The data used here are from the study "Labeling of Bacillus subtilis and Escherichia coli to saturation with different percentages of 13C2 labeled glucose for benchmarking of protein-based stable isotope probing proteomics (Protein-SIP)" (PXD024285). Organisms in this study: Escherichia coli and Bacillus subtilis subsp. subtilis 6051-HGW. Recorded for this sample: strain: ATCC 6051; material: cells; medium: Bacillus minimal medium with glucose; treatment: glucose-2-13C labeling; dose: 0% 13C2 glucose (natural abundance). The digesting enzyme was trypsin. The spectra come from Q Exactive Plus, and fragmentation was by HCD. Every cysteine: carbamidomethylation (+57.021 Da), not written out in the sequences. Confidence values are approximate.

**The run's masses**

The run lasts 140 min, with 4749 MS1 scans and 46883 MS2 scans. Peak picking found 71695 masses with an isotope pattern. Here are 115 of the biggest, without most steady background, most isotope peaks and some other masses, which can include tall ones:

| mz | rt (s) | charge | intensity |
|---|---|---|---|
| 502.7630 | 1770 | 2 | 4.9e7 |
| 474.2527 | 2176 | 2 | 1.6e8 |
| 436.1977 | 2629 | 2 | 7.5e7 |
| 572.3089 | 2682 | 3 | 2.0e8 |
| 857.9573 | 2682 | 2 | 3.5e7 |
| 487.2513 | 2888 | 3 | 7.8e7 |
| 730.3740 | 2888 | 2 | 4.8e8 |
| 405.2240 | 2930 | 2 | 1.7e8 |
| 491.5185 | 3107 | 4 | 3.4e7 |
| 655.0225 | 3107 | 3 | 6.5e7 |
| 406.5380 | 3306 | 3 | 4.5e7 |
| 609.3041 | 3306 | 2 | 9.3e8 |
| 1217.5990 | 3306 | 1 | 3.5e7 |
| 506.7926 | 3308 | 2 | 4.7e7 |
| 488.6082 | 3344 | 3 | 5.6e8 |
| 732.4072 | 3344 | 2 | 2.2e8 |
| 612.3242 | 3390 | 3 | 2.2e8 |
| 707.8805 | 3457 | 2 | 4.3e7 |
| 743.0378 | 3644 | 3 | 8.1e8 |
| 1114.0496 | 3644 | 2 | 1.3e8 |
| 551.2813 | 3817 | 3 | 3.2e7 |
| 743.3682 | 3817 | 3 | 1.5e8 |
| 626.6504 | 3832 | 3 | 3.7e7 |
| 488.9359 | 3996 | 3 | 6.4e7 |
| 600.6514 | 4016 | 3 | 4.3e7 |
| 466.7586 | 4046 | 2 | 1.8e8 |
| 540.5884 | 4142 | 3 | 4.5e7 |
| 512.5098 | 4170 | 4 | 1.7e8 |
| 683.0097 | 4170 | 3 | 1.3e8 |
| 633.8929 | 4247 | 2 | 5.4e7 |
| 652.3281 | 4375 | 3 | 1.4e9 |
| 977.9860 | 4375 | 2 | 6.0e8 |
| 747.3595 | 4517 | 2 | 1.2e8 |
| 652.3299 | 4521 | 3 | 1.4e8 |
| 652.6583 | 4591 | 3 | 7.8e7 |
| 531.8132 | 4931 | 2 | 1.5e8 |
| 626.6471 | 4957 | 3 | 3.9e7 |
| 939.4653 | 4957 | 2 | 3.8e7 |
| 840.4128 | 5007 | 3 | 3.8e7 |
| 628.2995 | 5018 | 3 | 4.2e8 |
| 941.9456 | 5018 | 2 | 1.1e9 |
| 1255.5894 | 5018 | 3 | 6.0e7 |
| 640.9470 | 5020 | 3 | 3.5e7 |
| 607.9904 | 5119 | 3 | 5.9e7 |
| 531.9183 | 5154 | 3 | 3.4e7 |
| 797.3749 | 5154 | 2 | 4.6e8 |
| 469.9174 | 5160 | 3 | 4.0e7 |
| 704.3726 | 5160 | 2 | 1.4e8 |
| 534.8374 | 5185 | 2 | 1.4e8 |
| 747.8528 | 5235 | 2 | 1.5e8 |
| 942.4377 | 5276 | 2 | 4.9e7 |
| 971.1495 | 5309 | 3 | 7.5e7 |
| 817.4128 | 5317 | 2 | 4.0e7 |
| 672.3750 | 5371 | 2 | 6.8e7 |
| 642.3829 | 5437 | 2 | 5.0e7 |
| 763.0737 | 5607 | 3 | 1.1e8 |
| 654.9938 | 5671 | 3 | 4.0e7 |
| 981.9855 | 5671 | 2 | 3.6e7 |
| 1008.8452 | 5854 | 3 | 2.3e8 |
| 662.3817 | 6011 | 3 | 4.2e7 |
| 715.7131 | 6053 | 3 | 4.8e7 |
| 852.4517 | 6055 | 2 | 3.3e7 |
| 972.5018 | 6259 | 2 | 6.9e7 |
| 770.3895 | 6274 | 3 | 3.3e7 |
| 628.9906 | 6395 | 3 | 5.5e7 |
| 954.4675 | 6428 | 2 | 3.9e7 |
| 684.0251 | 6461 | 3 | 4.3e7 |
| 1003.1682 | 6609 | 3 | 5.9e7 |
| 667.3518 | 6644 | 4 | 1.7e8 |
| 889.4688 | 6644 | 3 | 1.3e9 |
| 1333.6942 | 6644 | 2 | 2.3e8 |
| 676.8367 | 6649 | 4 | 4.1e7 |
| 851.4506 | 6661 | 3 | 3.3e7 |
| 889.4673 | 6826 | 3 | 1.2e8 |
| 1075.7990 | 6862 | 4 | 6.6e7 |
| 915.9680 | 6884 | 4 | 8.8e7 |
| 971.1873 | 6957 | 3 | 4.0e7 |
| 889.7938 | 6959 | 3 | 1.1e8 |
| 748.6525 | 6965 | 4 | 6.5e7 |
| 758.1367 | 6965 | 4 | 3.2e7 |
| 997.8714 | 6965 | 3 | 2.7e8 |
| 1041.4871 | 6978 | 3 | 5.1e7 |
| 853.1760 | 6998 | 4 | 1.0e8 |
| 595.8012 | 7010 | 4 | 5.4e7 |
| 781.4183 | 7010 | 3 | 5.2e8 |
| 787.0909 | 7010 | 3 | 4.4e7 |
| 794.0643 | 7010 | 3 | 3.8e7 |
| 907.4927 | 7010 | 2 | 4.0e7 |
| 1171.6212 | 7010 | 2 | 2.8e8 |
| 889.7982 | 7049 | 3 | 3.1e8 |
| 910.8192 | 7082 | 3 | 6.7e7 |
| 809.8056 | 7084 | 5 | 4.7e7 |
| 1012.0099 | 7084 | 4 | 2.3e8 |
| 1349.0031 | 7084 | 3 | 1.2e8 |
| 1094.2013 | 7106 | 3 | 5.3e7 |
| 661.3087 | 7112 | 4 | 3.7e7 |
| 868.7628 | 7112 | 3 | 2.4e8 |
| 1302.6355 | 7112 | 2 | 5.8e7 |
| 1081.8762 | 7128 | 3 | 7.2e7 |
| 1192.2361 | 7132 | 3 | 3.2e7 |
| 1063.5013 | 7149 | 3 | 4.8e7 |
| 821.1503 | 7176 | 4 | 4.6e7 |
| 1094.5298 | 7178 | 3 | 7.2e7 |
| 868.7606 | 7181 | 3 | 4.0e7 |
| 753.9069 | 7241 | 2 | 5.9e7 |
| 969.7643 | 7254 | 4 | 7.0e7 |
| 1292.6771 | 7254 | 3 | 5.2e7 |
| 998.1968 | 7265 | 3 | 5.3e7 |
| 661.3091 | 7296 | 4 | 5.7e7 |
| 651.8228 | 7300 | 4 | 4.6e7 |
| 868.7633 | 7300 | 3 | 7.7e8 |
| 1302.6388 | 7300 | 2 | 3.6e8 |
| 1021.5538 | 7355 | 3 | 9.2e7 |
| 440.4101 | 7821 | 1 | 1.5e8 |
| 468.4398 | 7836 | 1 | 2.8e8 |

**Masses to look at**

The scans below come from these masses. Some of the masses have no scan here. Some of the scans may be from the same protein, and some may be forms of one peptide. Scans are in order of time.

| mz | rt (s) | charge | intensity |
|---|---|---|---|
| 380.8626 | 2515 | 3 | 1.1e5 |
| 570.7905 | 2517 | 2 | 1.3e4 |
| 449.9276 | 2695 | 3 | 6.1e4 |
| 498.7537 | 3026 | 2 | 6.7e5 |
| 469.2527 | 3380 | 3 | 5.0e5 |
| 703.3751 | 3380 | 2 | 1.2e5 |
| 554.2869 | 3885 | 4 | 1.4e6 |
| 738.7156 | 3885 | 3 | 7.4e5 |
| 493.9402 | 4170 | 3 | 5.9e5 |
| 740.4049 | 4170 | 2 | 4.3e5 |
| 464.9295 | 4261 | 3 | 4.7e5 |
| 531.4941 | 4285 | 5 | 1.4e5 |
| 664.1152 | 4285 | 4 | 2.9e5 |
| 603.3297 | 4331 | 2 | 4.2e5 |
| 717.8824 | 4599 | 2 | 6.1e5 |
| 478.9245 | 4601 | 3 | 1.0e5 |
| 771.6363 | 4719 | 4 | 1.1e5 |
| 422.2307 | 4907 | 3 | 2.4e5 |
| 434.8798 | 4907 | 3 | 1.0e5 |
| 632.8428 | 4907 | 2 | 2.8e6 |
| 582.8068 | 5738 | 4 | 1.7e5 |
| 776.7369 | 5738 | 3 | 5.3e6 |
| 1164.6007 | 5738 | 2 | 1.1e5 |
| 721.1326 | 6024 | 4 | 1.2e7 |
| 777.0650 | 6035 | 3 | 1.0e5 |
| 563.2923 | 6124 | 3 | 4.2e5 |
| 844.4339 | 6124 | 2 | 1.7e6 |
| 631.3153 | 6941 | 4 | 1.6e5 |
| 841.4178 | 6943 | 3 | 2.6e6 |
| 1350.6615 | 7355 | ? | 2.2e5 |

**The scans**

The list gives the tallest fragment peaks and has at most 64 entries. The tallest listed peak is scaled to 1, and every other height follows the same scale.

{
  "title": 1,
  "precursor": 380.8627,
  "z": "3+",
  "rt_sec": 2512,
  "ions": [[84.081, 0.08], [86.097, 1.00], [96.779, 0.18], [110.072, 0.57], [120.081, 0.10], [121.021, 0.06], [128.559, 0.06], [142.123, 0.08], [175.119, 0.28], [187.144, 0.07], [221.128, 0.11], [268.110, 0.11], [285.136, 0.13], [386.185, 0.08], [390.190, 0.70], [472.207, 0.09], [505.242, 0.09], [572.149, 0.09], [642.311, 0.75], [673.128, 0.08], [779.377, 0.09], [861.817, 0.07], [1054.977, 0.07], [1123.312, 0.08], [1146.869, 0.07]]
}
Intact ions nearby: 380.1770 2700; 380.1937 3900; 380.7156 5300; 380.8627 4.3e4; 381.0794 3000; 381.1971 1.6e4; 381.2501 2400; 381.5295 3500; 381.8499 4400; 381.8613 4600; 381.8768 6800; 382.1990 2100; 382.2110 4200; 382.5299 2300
Explained peaks:
ion	m/z
L/I immonium	86.10
H immonium	110.07
F immonium	120.08
y1	175.12
a2	187.14
internal-FH	285.14
internal-TFH	386.19
y6^2	390.19
y3	472.21
y8-H2O^2	505.24
y5	642.31
y6	779.38
Candidates: {"LTFHGICHR": "99%"}
Source protein: Ferric uptake regulation protein (fur, P54574)

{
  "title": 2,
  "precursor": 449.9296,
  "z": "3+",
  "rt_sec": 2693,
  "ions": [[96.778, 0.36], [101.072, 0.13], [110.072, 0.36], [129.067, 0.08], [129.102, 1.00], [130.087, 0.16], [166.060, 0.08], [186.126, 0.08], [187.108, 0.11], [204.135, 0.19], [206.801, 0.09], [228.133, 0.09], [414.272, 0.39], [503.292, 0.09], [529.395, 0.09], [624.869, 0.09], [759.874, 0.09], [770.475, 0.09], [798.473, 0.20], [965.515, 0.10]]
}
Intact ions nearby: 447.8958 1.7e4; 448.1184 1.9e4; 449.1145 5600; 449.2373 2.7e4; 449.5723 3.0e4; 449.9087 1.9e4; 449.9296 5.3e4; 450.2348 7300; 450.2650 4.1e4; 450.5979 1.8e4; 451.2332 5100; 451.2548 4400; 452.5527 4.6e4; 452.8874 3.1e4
Explained peaks:
ion	m/z
H immonium	110.07
y1-H2O	129.10
y1-NH3	130.09
y2-H2O	186.13
a2	187.11
y2	204.14
y4	414.27
y10^2	503.29
Candidates: {"VDKAGNIHVPIGK": "90%"}
Source protein: Large ribosomal subunit protein uL1 (rplA, Q06797)

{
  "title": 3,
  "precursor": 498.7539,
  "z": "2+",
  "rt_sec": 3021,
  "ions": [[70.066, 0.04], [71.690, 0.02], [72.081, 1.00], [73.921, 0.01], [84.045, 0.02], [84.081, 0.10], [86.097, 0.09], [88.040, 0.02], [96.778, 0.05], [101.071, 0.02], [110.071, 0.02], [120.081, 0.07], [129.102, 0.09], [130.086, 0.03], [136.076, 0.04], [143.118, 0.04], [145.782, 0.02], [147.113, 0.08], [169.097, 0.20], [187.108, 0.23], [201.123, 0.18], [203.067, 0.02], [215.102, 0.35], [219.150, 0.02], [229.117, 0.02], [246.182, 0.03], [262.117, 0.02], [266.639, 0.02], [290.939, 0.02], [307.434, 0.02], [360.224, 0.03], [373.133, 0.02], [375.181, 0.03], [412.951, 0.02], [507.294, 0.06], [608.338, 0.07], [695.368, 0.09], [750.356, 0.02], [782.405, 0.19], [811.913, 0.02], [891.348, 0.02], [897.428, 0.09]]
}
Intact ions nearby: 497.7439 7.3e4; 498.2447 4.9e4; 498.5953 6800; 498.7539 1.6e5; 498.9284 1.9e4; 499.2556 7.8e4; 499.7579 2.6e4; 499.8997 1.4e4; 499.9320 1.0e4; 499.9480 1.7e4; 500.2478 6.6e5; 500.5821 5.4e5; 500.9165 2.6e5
Explained peaks:
ion	m/z
V immonium	72.08
K-NH3 immonium	84.08
D immonium	88.04
F immonium	120.08
y1-H2O	129.10
y1-NH3	130.09
y1	147.11
a2	187.11
internal-DS	203.07
b2	215.10
y2	246.18
internal-FN	262.12
y3	360.22
y4	507.29
y5	608.34
y6	695.37
y7	782.41
y8	897.43
Candidates: {"VDSSTFNVK": "99%"}
Source protein: Large ribosomal subunit protein uL1 (rplA, Q06797)

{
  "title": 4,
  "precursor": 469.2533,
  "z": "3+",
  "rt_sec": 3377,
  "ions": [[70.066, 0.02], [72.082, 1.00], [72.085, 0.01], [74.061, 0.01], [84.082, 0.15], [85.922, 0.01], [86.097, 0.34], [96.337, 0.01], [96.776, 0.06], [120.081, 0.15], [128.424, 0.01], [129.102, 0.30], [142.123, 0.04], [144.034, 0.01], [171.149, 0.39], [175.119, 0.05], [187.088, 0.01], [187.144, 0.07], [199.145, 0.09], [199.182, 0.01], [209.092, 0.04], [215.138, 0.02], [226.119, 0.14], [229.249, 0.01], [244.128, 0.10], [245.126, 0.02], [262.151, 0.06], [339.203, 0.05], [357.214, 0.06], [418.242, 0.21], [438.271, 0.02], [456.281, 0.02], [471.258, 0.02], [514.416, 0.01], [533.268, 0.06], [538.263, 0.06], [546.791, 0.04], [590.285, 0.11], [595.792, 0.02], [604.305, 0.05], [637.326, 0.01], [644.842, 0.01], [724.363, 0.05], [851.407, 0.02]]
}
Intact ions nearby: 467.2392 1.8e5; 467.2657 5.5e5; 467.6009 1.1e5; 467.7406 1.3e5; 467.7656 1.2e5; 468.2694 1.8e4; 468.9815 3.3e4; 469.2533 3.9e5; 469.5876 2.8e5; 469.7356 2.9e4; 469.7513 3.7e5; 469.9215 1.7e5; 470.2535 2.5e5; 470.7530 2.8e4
Explained peaks:
ion	m/z
V immonium	72.08
K-NH3 immonium	84.08
L/I immonium	86.10
F immonium	120.08
a2	171.15
y1	175.12
b2	199.15
internal-DK	244.13
y2-NH3	245.13
y2	262.15
internal-DKI	357.21
y4	418.24
internal-VDKI	456.28
internal-DKIN	471.26
y5	533.27
y10^2	546.79
y6	590.29
y11-NH3^2	595.79
y11^2	604.31
y12-H2O^2	644.84
y8	851.41
Candidates: {"VVDKINFGDGVSR": "99%"}
Source protein: Ferric uptake regulation protein (fur, P54574)

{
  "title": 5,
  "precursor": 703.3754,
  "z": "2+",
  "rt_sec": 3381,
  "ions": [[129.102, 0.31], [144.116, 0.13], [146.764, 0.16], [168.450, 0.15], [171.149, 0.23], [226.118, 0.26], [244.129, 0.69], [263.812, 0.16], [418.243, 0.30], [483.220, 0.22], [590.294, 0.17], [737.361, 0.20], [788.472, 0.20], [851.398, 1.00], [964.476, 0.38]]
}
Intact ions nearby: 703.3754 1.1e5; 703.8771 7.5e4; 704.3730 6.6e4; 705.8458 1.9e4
Same neutral mass as scan 4, in a different charge state and at about the same time. Shared peaks include that scan's y4, y6 and y8.
Explained peaks:
ion	m/z
a2	171.15
internal-DK	244.13
y4	418.24
y6	590.29
y7	737.36
y8	851.40
y9	964.48
Candidates: {"VVDKINFGDGVSR": "90%"}
Source protein: Ferric uptake regulation protein (fur, P54574)

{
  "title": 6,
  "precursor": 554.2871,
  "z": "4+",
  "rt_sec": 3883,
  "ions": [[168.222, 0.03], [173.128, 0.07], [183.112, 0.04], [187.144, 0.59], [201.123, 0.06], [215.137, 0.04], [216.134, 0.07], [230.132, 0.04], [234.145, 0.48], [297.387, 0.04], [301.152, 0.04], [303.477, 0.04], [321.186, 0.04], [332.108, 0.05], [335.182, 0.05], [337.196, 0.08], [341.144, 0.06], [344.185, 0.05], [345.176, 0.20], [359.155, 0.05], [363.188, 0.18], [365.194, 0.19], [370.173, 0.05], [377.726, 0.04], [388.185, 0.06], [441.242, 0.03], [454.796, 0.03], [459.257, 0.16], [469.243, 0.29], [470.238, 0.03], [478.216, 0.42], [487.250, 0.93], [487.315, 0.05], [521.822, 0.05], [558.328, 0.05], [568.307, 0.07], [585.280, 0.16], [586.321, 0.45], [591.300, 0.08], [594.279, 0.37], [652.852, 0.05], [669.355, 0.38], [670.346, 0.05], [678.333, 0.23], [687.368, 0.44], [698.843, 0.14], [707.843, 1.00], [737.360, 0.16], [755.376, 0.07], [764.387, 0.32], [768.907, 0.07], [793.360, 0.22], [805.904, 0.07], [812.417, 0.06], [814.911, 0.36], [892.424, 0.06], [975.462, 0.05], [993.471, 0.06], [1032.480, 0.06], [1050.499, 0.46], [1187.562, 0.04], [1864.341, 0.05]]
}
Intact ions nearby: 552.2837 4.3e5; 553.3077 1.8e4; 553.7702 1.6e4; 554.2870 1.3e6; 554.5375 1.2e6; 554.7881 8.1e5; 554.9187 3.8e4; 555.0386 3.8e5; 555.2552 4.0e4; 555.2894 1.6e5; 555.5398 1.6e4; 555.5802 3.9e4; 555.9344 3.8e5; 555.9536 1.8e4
Explained peaks:
ion	m/z
internal-VT-CO	173.13
internal-VT-H2O	183.11
internal-VT	201.12
y2-H2O	216.13
y2	234.15
b3	301.15
internal-DES	332.11
b7-H2O^2	335.18
b7^2	344.19
y3-H2O	345.18
internal-GDSV	359.16
y3	363.19
internal-GGLH	365.19
b4-H2O	370.17
b4	388.19
a5	459.26
b5-H2O	469.24
y4	478.22
b5	487.25
a6	558.33
b6-H2O	568.31
y11-H2O^2	585.28
b6	586.32
y5	591.30
y11^2	594.28
b14-H2O^2	652.85
b7-H2O	669.36
b7-NH3	670.35
y6	678.33
b7	687.37
y14-H2O^2	698.84
y14^2	707.84
y15-H2O^2	755.38
y15^2	764.39
b16^2	768.91
y7	793.36
y16-H2O^2	805.90
b17^2	812.42
y16^2	814.91
y8	892.42
y9-H2O	975.46
y9	993.47
y10-H2O	1032.48
y10	1050.50
y11	1187.56
Candidates: {"KGDSVVTIGGLHGTVDSIDESK": "99%"}
Source protein: Sec translocon accessory complex subunit YrbF (yrbF, O32052)

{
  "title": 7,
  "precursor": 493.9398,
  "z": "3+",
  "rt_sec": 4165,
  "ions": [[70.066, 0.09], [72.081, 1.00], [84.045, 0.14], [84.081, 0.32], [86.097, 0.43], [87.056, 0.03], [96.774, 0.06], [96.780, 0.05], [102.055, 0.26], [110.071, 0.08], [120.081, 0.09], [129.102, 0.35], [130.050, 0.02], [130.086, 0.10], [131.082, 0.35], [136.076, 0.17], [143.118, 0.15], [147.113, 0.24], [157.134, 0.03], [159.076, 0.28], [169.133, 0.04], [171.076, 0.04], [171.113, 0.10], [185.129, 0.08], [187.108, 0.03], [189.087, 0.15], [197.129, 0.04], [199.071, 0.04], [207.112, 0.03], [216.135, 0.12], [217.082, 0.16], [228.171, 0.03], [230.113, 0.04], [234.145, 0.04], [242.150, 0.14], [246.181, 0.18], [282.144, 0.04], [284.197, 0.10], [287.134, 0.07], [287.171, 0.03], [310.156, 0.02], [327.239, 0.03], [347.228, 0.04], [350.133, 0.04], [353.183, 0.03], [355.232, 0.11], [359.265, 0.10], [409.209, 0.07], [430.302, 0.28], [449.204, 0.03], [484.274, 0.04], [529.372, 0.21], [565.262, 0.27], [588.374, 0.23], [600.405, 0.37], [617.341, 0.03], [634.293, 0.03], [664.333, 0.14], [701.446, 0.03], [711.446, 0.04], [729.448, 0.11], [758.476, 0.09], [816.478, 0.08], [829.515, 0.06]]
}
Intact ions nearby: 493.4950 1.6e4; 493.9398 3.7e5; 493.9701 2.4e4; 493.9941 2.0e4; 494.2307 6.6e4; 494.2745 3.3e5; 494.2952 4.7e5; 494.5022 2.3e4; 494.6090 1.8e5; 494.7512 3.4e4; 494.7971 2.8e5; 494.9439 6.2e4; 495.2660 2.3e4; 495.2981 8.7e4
Explained peaks:
ion	m/z
V immonium	72.08
E-H2O immonium	84.05
K-NH3 immonium	84.08
L/I immonium	86.10
E immonium	102.06
y1-H2O	129.10
y1-NH3	130.09
Y immonium	136.08
internal-AV-CO	143.12
y1	147.11
internal-AL-CO	157.13
internal-AV	171.11
internal-AL	185.13
internal-VS	187.11
internal-SE-CO	189.09
internal-SE-H2O	199.07
b2	216.14
internal-SE	217.08
y2-H2O	228.17
internal-AVA	242.15
y2	246.18
internal-VAL	284.20
b3	287.17
internal-AYD	350.13
internal-AVAL	355.23
y3	359.27
y4	430.30
internal-AYDV	449.20
y5	529.37
b5	565.26
y6	600.41
b6	664.33
y7-H2O	711.45
y7	729.45
y8	816.48
Candidates: {"SKAYDVSEAVALVK": "99%"}
Source protein: Large ribosomal subunit protein uL1 (rplA, Q06797)
Likely co-fragmented peptide: SAAGLGAILSK, 2+, precursor 494.30. Ions: b2 159.08, b3 230.11, y2 234.15, b4 287.13, y3 347.23, y6 588.37, y8 758.48, y9 829.52

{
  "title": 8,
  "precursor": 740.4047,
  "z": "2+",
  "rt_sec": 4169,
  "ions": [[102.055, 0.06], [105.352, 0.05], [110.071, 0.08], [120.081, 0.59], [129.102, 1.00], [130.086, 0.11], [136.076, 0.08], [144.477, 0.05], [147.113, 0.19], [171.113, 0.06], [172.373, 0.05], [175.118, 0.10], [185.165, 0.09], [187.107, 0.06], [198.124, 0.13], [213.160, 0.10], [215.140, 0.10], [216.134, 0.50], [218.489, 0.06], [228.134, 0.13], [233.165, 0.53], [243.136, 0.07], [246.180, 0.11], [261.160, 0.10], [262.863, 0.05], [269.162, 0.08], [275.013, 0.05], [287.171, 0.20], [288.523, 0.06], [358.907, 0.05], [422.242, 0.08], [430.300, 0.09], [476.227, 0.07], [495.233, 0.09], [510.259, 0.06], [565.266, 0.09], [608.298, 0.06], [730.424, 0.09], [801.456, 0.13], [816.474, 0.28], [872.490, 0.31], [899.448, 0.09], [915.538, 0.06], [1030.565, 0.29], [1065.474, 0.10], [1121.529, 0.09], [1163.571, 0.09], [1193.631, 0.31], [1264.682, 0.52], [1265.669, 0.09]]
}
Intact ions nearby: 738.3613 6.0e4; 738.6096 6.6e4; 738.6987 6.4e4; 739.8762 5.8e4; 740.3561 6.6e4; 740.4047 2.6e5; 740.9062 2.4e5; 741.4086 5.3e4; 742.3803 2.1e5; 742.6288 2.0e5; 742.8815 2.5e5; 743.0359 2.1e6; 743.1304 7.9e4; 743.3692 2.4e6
Same neutral mass as scan 7, in a different charge state and at about the same time. Shared peaks include scan 7's b2, b3, b5, y1, y2, y4 and y8.
Explained peaks:
ion	m/z
E immonium	102.06
y1-H2O	129.10
y1-NH3	130.09
Y immonium	136.08
y1	147.11
internal-AV	171.11
internal-LV-CO	185.17
internal-VS	187.11
b2-H2O	198.12
internal-LV	213.16
b2	216.13
y2	246.18
b3-H2O	269.16
b3	287.17
y4	430.30
b9^2	476.23
b5	565.27
y8	816.47
y9	915.54
y10	1030.57
b11	1121.53
y11	1193.63
y12	1264.68
Candidates: {"SKAYDVSEAVALVK": "99%"}
Source protein: Large ribosomal subunit protein uL1 (rplA, Q06797)

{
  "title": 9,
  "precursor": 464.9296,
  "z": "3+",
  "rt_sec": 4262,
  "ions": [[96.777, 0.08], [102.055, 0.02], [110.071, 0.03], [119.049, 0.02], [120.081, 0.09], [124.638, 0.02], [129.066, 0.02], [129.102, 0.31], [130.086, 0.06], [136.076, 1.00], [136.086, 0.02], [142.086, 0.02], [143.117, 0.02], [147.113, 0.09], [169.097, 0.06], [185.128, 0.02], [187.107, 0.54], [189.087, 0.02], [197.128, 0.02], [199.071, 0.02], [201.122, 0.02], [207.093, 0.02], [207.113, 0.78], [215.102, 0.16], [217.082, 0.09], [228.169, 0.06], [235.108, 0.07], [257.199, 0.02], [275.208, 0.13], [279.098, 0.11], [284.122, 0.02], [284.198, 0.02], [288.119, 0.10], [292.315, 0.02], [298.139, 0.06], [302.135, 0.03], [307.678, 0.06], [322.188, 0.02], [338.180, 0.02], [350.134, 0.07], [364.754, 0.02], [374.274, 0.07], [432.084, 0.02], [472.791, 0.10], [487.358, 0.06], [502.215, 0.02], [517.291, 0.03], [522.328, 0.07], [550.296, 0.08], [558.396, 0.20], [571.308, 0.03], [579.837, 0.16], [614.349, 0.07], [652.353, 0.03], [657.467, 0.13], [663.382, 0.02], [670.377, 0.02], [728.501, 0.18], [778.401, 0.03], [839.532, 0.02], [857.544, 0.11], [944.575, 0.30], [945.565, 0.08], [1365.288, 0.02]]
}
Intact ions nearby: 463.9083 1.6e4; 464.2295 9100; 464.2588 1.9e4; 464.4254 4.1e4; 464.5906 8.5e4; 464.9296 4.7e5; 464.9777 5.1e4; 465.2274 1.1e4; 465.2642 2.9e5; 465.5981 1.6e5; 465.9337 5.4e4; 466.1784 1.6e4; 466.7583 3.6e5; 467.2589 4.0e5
Explained peaks:
ion	m/z
E immonium	102.06
y1-H2O	129.10
y1-NH3	130.09
Y immonium	136.08
y1	147.11
internal-VS-H2O	169.10
internal-VS	187.11
internal-SE-CO	189.09
internal-SE-H2O	199.07
a2	207.11
internal-DV	215.10
internal-SE	217.08
internal-VK	228.17
b2	235.11
y2-H2O	257.20
y2	275.21
internal-YD	279.10
internal-DVS-H2O	284.12
internal-VAL	284.20
internal-SEA	288.12
internal-DVS	302.14
b3	350.13
y7^2	364.75
y3	374.27
y9^2	472.79
y4	487.36
y10^2	522.33
y5	558.40
y11^2	579.84
y6	657.47
y7	728.50
y8-H2O	839.53
y8	857.54
y9	944.58
Candidates: {"AYDVSEAVALVKK": "99%"}
Source protein: Large ribosomal subunit protein uL1 (rplA, Q06797)
Likely co-fragmented peptide: IAHIDIDPAEIGK, 3+, precursor 464.59. Ions: b2 185.13, b3 322.19, b5 550.30, y6 614.35, b6 663.38

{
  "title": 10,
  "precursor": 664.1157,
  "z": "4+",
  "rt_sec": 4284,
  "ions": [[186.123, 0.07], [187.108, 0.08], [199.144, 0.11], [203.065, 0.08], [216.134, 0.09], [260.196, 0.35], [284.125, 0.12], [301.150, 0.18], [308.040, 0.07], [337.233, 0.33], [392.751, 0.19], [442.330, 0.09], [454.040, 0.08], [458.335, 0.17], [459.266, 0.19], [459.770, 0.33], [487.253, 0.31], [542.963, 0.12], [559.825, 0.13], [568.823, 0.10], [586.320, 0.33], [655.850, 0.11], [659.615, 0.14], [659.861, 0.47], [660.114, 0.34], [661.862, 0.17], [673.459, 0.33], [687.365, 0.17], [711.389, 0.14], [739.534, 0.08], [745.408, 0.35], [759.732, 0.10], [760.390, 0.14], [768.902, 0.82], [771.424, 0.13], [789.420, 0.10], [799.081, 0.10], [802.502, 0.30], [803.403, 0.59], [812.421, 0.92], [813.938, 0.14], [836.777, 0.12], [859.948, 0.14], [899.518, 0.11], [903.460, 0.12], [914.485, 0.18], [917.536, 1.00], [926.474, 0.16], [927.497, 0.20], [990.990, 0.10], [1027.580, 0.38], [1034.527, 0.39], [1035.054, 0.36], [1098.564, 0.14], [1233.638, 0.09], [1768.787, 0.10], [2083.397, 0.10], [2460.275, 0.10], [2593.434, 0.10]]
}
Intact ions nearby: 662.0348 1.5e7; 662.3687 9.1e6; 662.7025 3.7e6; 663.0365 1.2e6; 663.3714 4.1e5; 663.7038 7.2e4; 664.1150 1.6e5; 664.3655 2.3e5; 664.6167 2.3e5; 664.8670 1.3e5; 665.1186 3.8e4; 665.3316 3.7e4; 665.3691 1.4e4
Compared with scan 6, this peptide measures about 439.31 Da heavier. The peaks in common include scan 6's b3, b5, b6, b7, b16^2 and b17^2. Shifted by that mass, divided by the ion's charge: scan 6's y2 to 673.46 (y6 here), y3 to 802.50 (y7 here), y4 to 917.54 (y8 here), y11^2 to 813.94 (y15^2 here), y14^2 to 927.50 (y18^2 here).
Explained peaks:
ion	m/z
b2	186.12
internal-SV	187.11
internal-VV	199.14
internal-DS	203.07
internal-SK	216.13
y2	260.20
b3-NH3	284.13
b3	301.15
y6^2	337.23
y7-H2O^2	392.75
y4	458.34
y8^2	459.27
b5	487.25
y15^3	542.96
b6	586.32
precursor-H2O^4	659.62
precursor-NH3^4	659.86
precursor-NH3^4 iso1	660.11
b14^2	661.86
y6	673.46
b7	687.37
b15^2	711.39
y14^2	745.41
b16-NH3^2	760.39
b16^2	768.90
y7	802.50
b17-H2O^2	803.40
b17^2	812.42
y15^2	813.94
b18-H2O^2	859.95
y8-H2O	899.52
b10	914.49
y8	917.54
b19^2	926.47
y18^2	927.50
b20^2	990.99
b11	1027.58
b21^2	1034.53
b22^2	1098.56
Candidates: {"KGDSVVTIGGLHGTVDSIDESKVVIK": "99%"}
Source protein: Sec translocon accessory complex subunit YrbF (yrbF, O32052)

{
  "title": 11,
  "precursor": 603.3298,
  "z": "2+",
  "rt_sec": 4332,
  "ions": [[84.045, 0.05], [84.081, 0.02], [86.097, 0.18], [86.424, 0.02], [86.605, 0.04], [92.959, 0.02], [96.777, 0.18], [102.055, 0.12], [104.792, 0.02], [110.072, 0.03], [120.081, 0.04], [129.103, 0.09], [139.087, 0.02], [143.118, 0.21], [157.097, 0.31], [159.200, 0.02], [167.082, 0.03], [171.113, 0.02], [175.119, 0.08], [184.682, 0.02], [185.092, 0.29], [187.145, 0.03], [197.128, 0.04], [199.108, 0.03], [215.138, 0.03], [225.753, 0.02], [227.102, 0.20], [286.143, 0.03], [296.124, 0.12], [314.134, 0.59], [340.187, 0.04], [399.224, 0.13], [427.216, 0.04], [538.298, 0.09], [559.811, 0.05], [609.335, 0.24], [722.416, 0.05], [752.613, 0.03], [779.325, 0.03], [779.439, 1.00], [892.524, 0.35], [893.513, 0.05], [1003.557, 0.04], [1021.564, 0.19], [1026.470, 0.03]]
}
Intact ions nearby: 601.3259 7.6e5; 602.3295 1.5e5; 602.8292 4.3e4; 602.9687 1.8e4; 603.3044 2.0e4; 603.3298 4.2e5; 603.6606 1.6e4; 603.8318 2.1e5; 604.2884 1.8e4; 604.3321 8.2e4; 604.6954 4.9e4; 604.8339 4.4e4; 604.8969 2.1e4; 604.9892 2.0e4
Explained peaks:
ion	m/z
E-H2O immonium	84.05
L/I immonium	86.10
E immonium	102.06
internal-IG-CO	143.12
a2	157.10
b2-H2O	167.08
internal-IG	171.11
y1	175.12
b2	185.09
internal-PE-CO	199.11
internal-PE	227.10
a3	286.14
b3-H2O	296.12
b3	314.13
internal-PEI	340.19
a4	399.22
b4	427.22
y4	538.30
y10^2	559.81
y5	609.34
y6	722.42
y7	779.44
y8	892.52
y9-H2O	1003.56
y9	1021.56
Candidates: {"SPEIGLATVYR": "99%"}
Source protein: Ferric uptake regulation protein (fur, P54574)

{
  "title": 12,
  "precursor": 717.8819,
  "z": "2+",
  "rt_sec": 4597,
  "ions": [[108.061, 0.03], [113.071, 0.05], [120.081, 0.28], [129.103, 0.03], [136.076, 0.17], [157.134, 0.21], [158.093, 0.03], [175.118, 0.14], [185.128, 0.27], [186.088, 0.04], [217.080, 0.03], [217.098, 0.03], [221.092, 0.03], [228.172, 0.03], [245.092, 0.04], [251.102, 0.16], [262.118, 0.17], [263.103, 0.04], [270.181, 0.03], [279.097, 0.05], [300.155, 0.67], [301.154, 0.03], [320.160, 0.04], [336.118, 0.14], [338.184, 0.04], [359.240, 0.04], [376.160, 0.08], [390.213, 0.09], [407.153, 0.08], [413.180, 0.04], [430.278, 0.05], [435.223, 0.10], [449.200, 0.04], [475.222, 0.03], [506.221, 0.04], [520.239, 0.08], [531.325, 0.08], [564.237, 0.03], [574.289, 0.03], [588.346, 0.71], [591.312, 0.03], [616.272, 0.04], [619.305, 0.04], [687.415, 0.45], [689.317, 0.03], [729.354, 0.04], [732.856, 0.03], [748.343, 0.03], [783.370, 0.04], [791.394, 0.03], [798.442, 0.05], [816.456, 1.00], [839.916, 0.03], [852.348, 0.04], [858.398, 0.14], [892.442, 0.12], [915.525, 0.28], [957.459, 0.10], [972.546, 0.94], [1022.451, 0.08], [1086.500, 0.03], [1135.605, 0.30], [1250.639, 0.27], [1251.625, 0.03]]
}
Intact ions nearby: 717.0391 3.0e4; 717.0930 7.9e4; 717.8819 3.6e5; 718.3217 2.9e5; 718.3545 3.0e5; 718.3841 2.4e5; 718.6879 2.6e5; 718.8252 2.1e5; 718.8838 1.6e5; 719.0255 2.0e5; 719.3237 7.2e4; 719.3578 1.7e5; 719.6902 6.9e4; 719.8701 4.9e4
Explained peaks:
ion	m/z
Y immonium	136.08
a2	157.13
y1-NH3	158.09
y1	175.12
b2	185.13
internal-YG	221.09
internal-DY-CO	251.10
internal-DY	279.10
b3	300.16
internal-YGV	320.16
internal-DYG	336.12
y3	359.24
internal-ADYG	407.15
y4	430.28
internal-YGVE	449.20
b5	520.24
y5	531.33
y6	588.35
a6	591.31
b6	619.31
y7	687.42
b7	748.34
y8-H2O	798.44
y8	816.46
y9	915.53
y10	972.55
y11	1135.61
y12	1250.64
Candidates: {"LADYGVEVGTAALR": "99%"}
Source protein: Putative dipeptidase YkvY (ykvY, O31689)

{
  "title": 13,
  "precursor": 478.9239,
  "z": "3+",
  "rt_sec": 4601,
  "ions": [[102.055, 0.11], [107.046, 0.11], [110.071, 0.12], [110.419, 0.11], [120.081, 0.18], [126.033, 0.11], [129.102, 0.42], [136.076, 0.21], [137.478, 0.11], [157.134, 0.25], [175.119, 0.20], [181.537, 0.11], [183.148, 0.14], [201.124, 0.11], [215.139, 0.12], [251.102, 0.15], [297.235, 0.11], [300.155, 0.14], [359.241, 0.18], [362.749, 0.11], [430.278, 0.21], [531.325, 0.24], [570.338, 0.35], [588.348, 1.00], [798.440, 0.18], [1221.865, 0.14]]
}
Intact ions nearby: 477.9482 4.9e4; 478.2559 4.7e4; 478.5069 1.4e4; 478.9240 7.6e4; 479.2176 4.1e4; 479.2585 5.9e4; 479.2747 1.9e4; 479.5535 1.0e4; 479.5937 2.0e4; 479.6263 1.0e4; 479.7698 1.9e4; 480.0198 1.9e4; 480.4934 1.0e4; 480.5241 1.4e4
The same neutral mass as scan 12, in a different charge state and at about the same time. The peaks in common include that scan's b3, y1, y3, y4, y5 and y6.
Explained peaks:
ion	m/z
E immonium	102.06
Y immonium	136.08
a2	157.13
y1	175.12
b3	300.16
y3	359.24
y4	430.28
y5	531.33
y6-H2O	570.34
y6	588.35
y8-H2O	798.44
Candidates: {"LADYGVEVGTAALR": "90%"}
Source protein: Putative dipeptidase YkvY (ykvY, O31689)

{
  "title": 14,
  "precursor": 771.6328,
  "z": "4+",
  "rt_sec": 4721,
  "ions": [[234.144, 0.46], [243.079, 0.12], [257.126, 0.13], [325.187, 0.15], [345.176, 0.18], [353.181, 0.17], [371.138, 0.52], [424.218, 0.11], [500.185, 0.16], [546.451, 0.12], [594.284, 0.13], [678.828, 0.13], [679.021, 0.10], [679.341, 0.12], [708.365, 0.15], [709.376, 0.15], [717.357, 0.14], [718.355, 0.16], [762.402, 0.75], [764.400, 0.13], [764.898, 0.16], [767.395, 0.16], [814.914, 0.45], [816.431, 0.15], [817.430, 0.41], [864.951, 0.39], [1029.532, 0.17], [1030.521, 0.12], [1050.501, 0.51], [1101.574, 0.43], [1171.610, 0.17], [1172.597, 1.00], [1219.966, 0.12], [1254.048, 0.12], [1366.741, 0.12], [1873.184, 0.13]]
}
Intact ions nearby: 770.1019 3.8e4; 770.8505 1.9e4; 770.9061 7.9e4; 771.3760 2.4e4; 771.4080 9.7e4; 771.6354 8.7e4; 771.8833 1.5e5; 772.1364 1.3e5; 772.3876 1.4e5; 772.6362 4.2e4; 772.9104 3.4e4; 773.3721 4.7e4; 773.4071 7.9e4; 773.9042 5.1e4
Against scan 6, the neutral mass is about 869.38 Da heavier. Recurring here: that scan's y2, y10, y11^2, y15^2 and y16^2.
Explained peaks:
ion	m/z
y2	234.14
b2	243.08
y3-H2O	345.18
b3	371.14
b4	500.19
y11^2	594.28
b12^2	678.83
y13^2	679.34
y15^2	764.40
y15^2 iso1	764.90
y16^2	814.91
y10	1050.50
y23^2	1171.61
Candidates: {"[Gln->pyro-Glu]-QMQEELKKGDSVVTIGGLHGTVDSIDESK": "90%"}
Source protein: Sec translocon accessory complex subunit YrbF (yrbF, O32052)
Likely co-fragmented peptide: QAGIAANVVAEINDR, 2+, precursor 770.91. Ions: b3 257.13, y6 717.36, y7 816.43, y9 1029.53

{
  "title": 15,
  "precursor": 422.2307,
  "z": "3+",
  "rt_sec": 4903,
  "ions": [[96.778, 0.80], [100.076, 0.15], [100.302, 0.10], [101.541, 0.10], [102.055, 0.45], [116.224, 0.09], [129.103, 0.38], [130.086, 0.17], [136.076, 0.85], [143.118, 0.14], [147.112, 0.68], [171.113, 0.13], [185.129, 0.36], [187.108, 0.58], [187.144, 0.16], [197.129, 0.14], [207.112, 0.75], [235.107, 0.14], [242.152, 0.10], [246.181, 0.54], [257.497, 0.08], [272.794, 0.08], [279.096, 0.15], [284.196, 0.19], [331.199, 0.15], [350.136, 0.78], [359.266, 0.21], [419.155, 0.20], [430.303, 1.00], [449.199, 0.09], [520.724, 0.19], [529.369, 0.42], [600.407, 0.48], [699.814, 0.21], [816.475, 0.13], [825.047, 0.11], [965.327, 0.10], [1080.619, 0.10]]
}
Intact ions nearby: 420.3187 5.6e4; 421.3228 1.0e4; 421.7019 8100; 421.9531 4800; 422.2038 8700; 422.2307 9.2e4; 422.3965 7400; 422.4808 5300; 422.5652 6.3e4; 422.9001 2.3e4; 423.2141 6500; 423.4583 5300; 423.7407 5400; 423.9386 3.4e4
Relative to scan 9, this peptide measures about 128.10 Da lighter. The peaks in common include that scan's b2, b3 and y1. Shifted by that mass: that scan's y3 to 246.18 (y2 here), y4 to 359.27 (y3 here), y5 to 430.30 (y4 here), y6 to 529.37 (y5 here), y7 to 600.41 (y6 here).
Explained peaks:
ion	m/z
E immonium	102.06
y1-H2O	129.10
y1-NH3	130.09
Y immonium	136.08
internal-AV-CO	143.12
y1	147.11
internal-AV	171.11
internal-AL	185.13
internal-VS	187.11
a2	207.11
b2	235.11
internal-AVA	242.15
y2	246.18
internal-YD	279.10
internal-VAL	284.20
b3	350.14
y3	359.27
y4	430.30
b4	449.20
y5	529.37
y6	600.41
y8	816.48
Candidates: {"AYDVSEAVALVK": "99%"}
Source protein: Large ribosomal subunit protein uL1 (rplA, Q06797)

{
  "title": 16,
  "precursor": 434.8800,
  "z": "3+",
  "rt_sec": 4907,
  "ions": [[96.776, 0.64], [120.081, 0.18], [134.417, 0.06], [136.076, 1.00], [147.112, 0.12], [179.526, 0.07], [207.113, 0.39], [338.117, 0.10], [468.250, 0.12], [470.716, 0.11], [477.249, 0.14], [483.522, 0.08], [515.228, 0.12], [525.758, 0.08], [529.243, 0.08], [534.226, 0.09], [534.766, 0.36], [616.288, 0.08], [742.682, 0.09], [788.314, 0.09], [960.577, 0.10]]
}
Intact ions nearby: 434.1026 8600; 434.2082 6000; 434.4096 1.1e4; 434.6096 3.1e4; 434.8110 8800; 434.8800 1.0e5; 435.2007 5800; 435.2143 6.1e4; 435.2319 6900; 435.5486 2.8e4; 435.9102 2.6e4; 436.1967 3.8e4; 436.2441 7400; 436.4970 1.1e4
Explained peaks:
ion	m/z
Y immonium	136.08
y1	147.11
a2	207.11
y9-H2O^2	468.25
y9^2	477.25
y10-H2O^2	525.76
y10^2	534.77
y11^2	616.29
Candidates: {"AYDVSEAVALVK with a calcium ion in place of two protons (+37.947 Da) (unlocalised)": "40%"}
Source protein: Large ribosomal subunit protein uL1 (rplA, Q06797), if the peptide is right

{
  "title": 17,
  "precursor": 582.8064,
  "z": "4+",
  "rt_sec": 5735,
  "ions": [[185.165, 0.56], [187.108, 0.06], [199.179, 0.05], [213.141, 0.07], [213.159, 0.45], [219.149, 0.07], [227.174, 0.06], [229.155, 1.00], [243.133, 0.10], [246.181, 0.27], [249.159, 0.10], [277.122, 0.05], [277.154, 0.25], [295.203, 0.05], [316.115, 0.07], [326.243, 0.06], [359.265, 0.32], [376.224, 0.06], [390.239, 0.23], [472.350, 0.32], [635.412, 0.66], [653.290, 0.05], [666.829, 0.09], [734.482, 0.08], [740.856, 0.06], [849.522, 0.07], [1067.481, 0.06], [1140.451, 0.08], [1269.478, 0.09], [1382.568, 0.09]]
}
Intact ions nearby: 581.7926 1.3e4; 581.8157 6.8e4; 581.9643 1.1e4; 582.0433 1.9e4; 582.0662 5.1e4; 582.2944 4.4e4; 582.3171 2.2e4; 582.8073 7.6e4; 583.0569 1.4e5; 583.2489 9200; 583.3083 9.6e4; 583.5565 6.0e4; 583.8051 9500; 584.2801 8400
Explained peaks:
ion	m/z
a2	185.17
internal-LL-CO	199.18
b2	213.16
internal-LL	227.17
y2-NH3	229.16
internal-LE	243.13
y2	246.18
internal-YL-CO	249.16
internal-YL	277.15
internal-AED	316.12
b3	326.24
y3	359.27
internal-VYL	376.22
internal-YLL	390.24
y4	472.35
y5	635.41
b12-H2O^2	666.83
y6	734.48
Candidates: {"VLLENEEDHLSAEDVYLLVK": "90%"}
Source protein: Ferric uptake regulation protein (fur, P54574)

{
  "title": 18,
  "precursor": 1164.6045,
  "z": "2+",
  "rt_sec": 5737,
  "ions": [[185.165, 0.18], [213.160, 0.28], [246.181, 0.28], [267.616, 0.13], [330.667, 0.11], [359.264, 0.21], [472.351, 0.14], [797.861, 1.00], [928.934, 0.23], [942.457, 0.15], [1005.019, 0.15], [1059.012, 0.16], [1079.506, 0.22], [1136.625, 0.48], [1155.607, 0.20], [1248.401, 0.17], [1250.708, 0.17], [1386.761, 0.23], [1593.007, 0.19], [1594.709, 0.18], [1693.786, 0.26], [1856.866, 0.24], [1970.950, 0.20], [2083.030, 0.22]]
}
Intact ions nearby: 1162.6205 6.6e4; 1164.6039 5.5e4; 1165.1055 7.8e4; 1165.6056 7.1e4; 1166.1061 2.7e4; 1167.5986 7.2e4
The same neutral mass as scan 17, at another charge and at about the same time. Shared peaks include that scan's b2, y2, y3 and y4.
Explained peaks:
ion	m/z
a2	185.17
b2	213.16
y2	246.18
y3	359.26
y4	472.35
b14^2	797.86
b16^2	928.93
b8	942.46
b9	1079.51
y10	1136.63
precursor-H2O^2	1155.61
y12	1386.76
b14	1594.71
b15	1693.79
b16	1856.87
b18	2083.03
Candidates: {"VLLENEEDHLSAEDVYLLVK": "90%"}
Source protein: Ferric uptake regulation protein (fur, P54574)

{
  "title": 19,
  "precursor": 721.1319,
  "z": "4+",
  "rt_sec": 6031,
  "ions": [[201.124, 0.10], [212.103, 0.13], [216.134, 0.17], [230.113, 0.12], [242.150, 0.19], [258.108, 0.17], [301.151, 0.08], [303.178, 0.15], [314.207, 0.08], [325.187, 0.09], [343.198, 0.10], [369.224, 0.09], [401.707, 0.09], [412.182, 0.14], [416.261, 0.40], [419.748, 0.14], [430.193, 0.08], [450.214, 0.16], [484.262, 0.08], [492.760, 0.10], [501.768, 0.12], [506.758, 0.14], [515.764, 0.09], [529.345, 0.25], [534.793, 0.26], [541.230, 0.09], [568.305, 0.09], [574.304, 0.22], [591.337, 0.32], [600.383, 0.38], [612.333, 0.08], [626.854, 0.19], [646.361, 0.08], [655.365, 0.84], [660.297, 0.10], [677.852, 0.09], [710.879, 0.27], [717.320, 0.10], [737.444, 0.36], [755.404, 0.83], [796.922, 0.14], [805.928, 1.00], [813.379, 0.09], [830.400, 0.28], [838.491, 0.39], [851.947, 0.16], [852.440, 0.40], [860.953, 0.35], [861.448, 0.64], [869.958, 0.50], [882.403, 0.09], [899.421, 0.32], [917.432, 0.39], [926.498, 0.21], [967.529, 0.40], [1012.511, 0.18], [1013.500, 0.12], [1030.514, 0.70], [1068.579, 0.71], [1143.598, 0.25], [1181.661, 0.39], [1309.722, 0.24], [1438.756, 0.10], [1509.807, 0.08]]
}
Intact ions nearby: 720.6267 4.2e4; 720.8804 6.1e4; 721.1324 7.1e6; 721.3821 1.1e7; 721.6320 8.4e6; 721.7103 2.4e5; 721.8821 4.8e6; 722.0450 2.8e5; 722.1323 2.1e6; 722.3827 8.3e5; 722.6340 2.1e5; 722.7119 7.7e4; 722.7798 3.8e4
Explained peaks: nothing assigned
Candidates: no confident match

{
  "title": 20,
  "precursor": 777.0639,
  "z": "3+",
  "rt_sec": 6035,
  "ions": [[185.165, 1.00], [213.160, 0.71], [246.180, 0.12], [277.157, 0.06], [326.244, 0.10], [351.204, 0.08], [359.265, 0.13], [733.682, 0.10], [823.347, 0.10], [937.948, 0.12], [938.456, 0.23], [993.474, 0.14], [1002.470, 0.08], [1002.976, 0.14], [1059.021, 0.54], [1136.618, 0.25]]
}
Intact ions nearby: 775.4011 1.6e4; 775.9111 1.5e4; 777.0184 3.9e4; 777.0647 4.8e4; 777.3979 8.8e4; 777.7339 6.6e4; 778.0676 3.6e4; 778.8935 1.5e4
Against scan 17, the neutral mass is about 0.97 Da heavier. The peaks in common include that scan's b2, b3, y2 and y3.
Explained peaks:
ion	m/z
a2	185.17
b2	213.16
y2	246.18
b3	326.24
y3	359.27
y16^2	937.95
y16^2 iso1	938.46
y17-H2O^2	993.47
y17^2	1002.47
y17^2 iso1	1002.98
y18^2	1059.02
y10	1136.62
Candidates: {"VLLEN[Deamidated]EEDHLSAEDVYLLVK": "80%"}
Source protein: Ferric uptake regulation protein (fur, P54574), if the peptide is right

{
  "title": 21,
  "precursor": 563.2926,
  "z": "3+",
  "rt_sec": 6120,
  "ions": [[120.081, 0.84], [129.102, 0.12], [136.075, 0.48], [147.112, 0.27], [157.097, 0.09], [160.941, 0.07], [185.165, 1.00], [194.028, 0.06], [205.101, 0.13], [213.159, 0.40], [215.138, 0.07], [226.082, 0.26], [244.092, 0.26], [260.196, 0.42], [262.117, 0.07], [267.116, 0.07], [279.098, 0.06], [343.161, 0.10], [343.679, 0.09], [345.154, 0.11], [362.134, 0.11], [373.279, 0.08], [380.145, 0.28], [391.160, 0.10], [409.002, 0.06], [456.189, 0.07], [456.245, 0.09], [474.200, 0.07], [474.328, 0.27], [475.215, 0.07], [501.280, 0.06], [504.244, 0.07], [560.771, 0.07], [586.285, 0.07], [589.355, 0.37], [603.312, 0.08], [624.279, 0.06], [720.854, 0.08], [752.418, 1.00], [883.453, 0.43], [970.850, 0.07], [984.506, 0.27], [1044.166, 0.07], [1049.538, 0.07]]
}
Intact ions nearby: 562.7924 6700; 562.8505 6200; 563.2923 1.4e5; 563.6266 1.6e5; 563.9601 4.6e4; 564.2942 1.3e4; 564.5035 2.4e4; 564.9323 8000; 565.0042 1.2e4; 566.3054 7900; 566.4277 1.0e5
Explained peaks:
ion	m/z
F immonium	120.08
y1-H2O	129.10
Y immonium	136.08
y1	147.11
a2	185.17
b2	213.16
internal-TI	215.14
internal-EN-H2O	226.08
internal-EN	244.09
y2	260.20
internal-NF	262.12
internal-YD	279.10
internal-VEN	343.16
internal-YDT-H2O	362.13
y3	373.28
internal-YDT	380.15
internal-ENF	391.16
b4	456.25
y4	474.33
b5-NH3	586.29
y5	589.36
b5	603.31
y6	752.42
y7	883.45
y8	984.51
Candidates: {"LVENFTTMYDTILK": "99%"}
Source protein: Large ribosomal subunit protein uL1 (rplA, Q06797)

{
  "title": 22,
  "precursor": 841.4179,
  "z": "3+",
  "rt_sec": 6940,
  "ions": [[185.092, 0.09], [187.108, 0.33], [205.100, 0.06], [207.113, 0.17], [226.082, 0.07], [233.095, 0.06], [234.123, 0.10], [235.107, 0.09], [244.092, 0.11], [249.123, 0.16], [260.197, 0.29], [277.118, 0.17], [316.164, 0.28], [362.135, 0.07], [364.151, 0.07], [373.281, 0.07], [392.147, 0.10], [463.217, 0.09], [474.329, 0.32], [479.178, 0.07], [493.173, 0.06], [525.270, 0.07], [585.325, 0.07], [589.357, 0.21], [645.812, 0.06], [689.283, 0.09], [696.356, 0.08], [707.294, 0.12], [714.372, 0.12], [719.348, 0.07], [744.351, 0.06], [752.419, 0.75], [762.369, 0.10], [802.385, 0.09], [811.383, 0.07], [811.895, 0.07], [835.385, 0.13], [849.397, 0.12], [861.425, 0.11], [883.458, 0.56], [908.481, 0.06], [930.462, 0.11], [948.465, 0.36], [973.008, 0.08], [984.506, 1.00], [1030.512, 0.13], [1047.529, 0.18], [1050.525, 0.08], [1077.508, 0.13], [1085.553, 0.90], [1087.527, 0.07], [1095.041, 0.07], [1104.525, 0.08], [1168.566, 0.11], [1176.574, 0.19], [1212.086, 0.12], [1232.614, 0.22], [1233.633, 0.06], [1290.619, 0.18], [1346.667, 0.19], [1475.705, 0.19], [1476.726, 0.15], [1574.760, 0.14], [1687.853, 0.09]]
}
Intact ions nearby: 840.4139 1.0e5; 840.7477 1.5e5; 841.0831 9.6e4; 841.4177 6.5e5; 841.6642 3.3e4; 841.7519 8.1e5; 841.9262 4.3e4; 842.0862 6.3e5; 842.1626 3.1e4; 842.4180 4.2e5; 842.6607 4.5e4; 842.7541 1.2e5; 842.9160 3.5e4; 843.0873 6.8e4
Compared with scan 21, this peptide measures about 834.38 Da heavier. The peaks in common include that scan's y2, y3, y4, y5, y6, y7 and y8. Moved by the same mass: scan 21's b2 to 1047.53 (b9 here), b4 to 1290.62 (b11 here).
Explained peaks:
ion	m/z
b2	187.11
internal-TM-CO	205.10
internal-SF-CO	207.11
internal-EN-H2O	226.08
internal-TM	233.10
internal-SF	235.11
internal-EN	244.09
internal-FT	249.12
y2	260.20
internal-FE	277.12
b3-H2O	316.16
internal-SFE	364.15
y3	373.28
internal-FED	392.15
b4	463.22
y4	474.33
internal-SFED	479.18
y5	589.36
b11^2	645.81
b6-H2O	689.28
b6	707.29
b12^2	719.35
y6	752.42
b14-H2O^2	811.38
b7	835.39
y7	883.46
y15^2	908.48
b8-H2O	930.46
b8	948.47
y16^2	973.01
y8	984.51
y17^2	1030.51
b9	1047.53
y9	1085.55
y18^2	1095.04
y19^2	1168.57
b10	1176.57
y20^2	1212.09
y10	1232.61
b11	1290.62
y11	1346.67
y12	1475.71
y13	1574.76
y14	1687.85
Candidates: {"VSFEDEKLVENFTTMYDTILK": "99%"}
Source protein: Large ribosomal subunit protein uL1 (rplA, Q06797)

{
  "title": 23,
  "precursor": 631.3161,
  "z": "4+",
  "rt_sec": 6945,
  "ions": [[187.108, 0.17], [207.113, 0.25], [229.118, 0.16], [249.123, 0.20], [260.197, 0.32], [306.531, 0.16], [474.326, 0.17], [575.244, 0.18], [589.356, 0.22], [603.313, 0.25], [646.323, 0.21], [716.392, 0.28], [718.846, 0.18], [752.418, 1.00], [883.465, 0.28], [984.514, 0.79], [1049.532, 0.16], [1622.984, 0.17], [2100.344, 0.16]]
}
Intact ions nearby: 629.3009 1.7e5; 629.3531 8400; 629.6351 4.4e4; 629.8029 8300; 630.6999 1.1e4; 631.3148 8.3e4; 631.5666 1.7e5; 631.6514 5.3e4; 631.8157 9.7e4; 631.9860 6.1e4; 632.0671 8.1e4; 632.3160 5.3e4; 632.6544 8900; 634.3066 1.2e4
The same neutral mass as scan 22, at another charge and at about the same time. Shared peaks include that scan's b2, y2, y4, y5, y6, y7 and y8.
Explained peaks:
ion	m/z
b2	187.11
internal-VE	229.12
internal-FT	249.12
y2	260.20
y4	474.33
y5	589.36
y6	752.42
y7	883.47
y8	984.51
Candidates: {"VSFEDEKLVENFTTMYDTILK": "90%"}
Source protein: Large ribosomal subunit protein uL1 (rplA, Q06797)

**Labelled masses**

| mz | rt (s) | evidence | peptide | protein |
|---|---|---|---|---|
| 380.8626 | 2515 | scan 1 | LTFHGICHR | fur |
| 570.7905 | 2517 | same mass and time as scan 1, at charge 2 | LTFHGICHR | fur |
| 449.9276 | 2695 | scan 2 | VDKAGNIHVPIGK | rplA |
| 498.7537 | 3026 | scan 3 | VDSSTFNVK | rplA |
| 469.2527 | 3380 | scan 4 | VVDKINFGDGVSR | fur |
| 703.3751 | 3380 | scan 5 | VVDKINFGDGVSR | fur |
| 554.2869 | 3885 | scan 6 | KGDSVVTIGGLHGTVDSIDESK | yrbF |
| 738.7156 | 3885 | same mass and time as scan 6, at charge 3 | KGDSVVTIGGLHGTVDSIDESK | yrbF |
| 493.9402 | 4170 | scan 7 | SKAYDVSEAVALVK | rplA |
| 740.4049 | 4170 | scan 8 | SKAYDVSEAVALVK | rplA |
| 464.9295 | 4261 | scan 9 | AYDVSEAVALVKK | rplA |
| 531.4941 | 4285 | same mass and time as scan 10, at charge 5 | KGDSVVTIGGLHGTVDSIDESKVVIK | yrbF |
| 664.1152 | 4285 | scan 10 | KGDSVVTIGGLHGTVDSIDESKVVIK | yrbF |
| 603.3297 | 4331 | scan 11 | SPEIGLATVYR | fur |
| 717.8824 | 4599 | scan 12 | LADYGVEVGTAALR | ykvY |
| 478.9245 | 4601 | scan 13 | LADYGVEVGTAALR | ykvY |
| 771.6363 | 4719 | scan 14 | [Gln->pyro-Glu]-QMQEELKKGDSVVTIGGLHGTVDSIDESK | yrbF |
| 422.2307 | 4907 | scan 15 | AYDVSEAVALVK | rplA |
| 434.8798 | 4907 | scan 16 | AYDVSEAVALVK and a calcium ion in place of two protons (+37.947 Da), position not fixed by the fragments (only a guess) | rplA, if the peptide is right |
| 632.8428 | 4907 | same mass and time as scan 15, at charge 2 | AYDVSEAVALVK | rplA |
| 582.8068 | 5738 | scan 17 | VLLENEEDHLSAEDVYLLVK | fur |
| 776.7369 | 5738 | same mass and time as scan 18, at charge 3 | VLLENEEDHLSAEDVYLLVK | fur |
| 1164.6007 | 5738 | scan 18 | VLLENEEDHLSAEDVYLLVK | fur |
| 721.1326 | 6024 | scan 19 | no label | - |
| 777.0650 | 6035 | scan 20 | VLLEN[Deamidated]EEDHLSAEDVYLLVK (uncertain) | fur, if the peptide is right |
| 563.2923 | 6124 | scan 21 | LVENFTTMYDTILK | rplA |
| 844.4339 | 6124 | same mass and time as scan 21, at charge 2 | LVENFTTMYDTILK | rplA |
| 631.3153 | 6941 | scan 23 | VSFEDEKLVENFTTMYDTILK | rplA |
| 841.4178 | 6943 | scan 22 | VSFEDEKLVENFTTMYDTILK | rplA |
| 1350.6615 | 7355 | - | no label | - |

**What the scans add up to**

- Scans 1, 4, 5, 11, 17 and 18: 4 peptides of Ferric uptake regulation protein (fur, P54574). These scans cover residues 29-48, 51-61, 71-83 and 134-142 of its 149 residues. Scan 20 may belong here too.
- Scans 2, 3, 7, 8, 9, 15, 21, 22 and 23: 7 peptides of Large ribosomal subunit protein uL1 (rplA, Q06797). These scans cover residues 18-32, 165-198 and 224-232 of its 232 residues. Scan 16 may belong here too.
- Scans 6, 10 and 14: 3 peptides of Sec translocon accessory complex subunit YrbF (yrbF, O32052). These scans cover residues 36-68 of its 89 residues.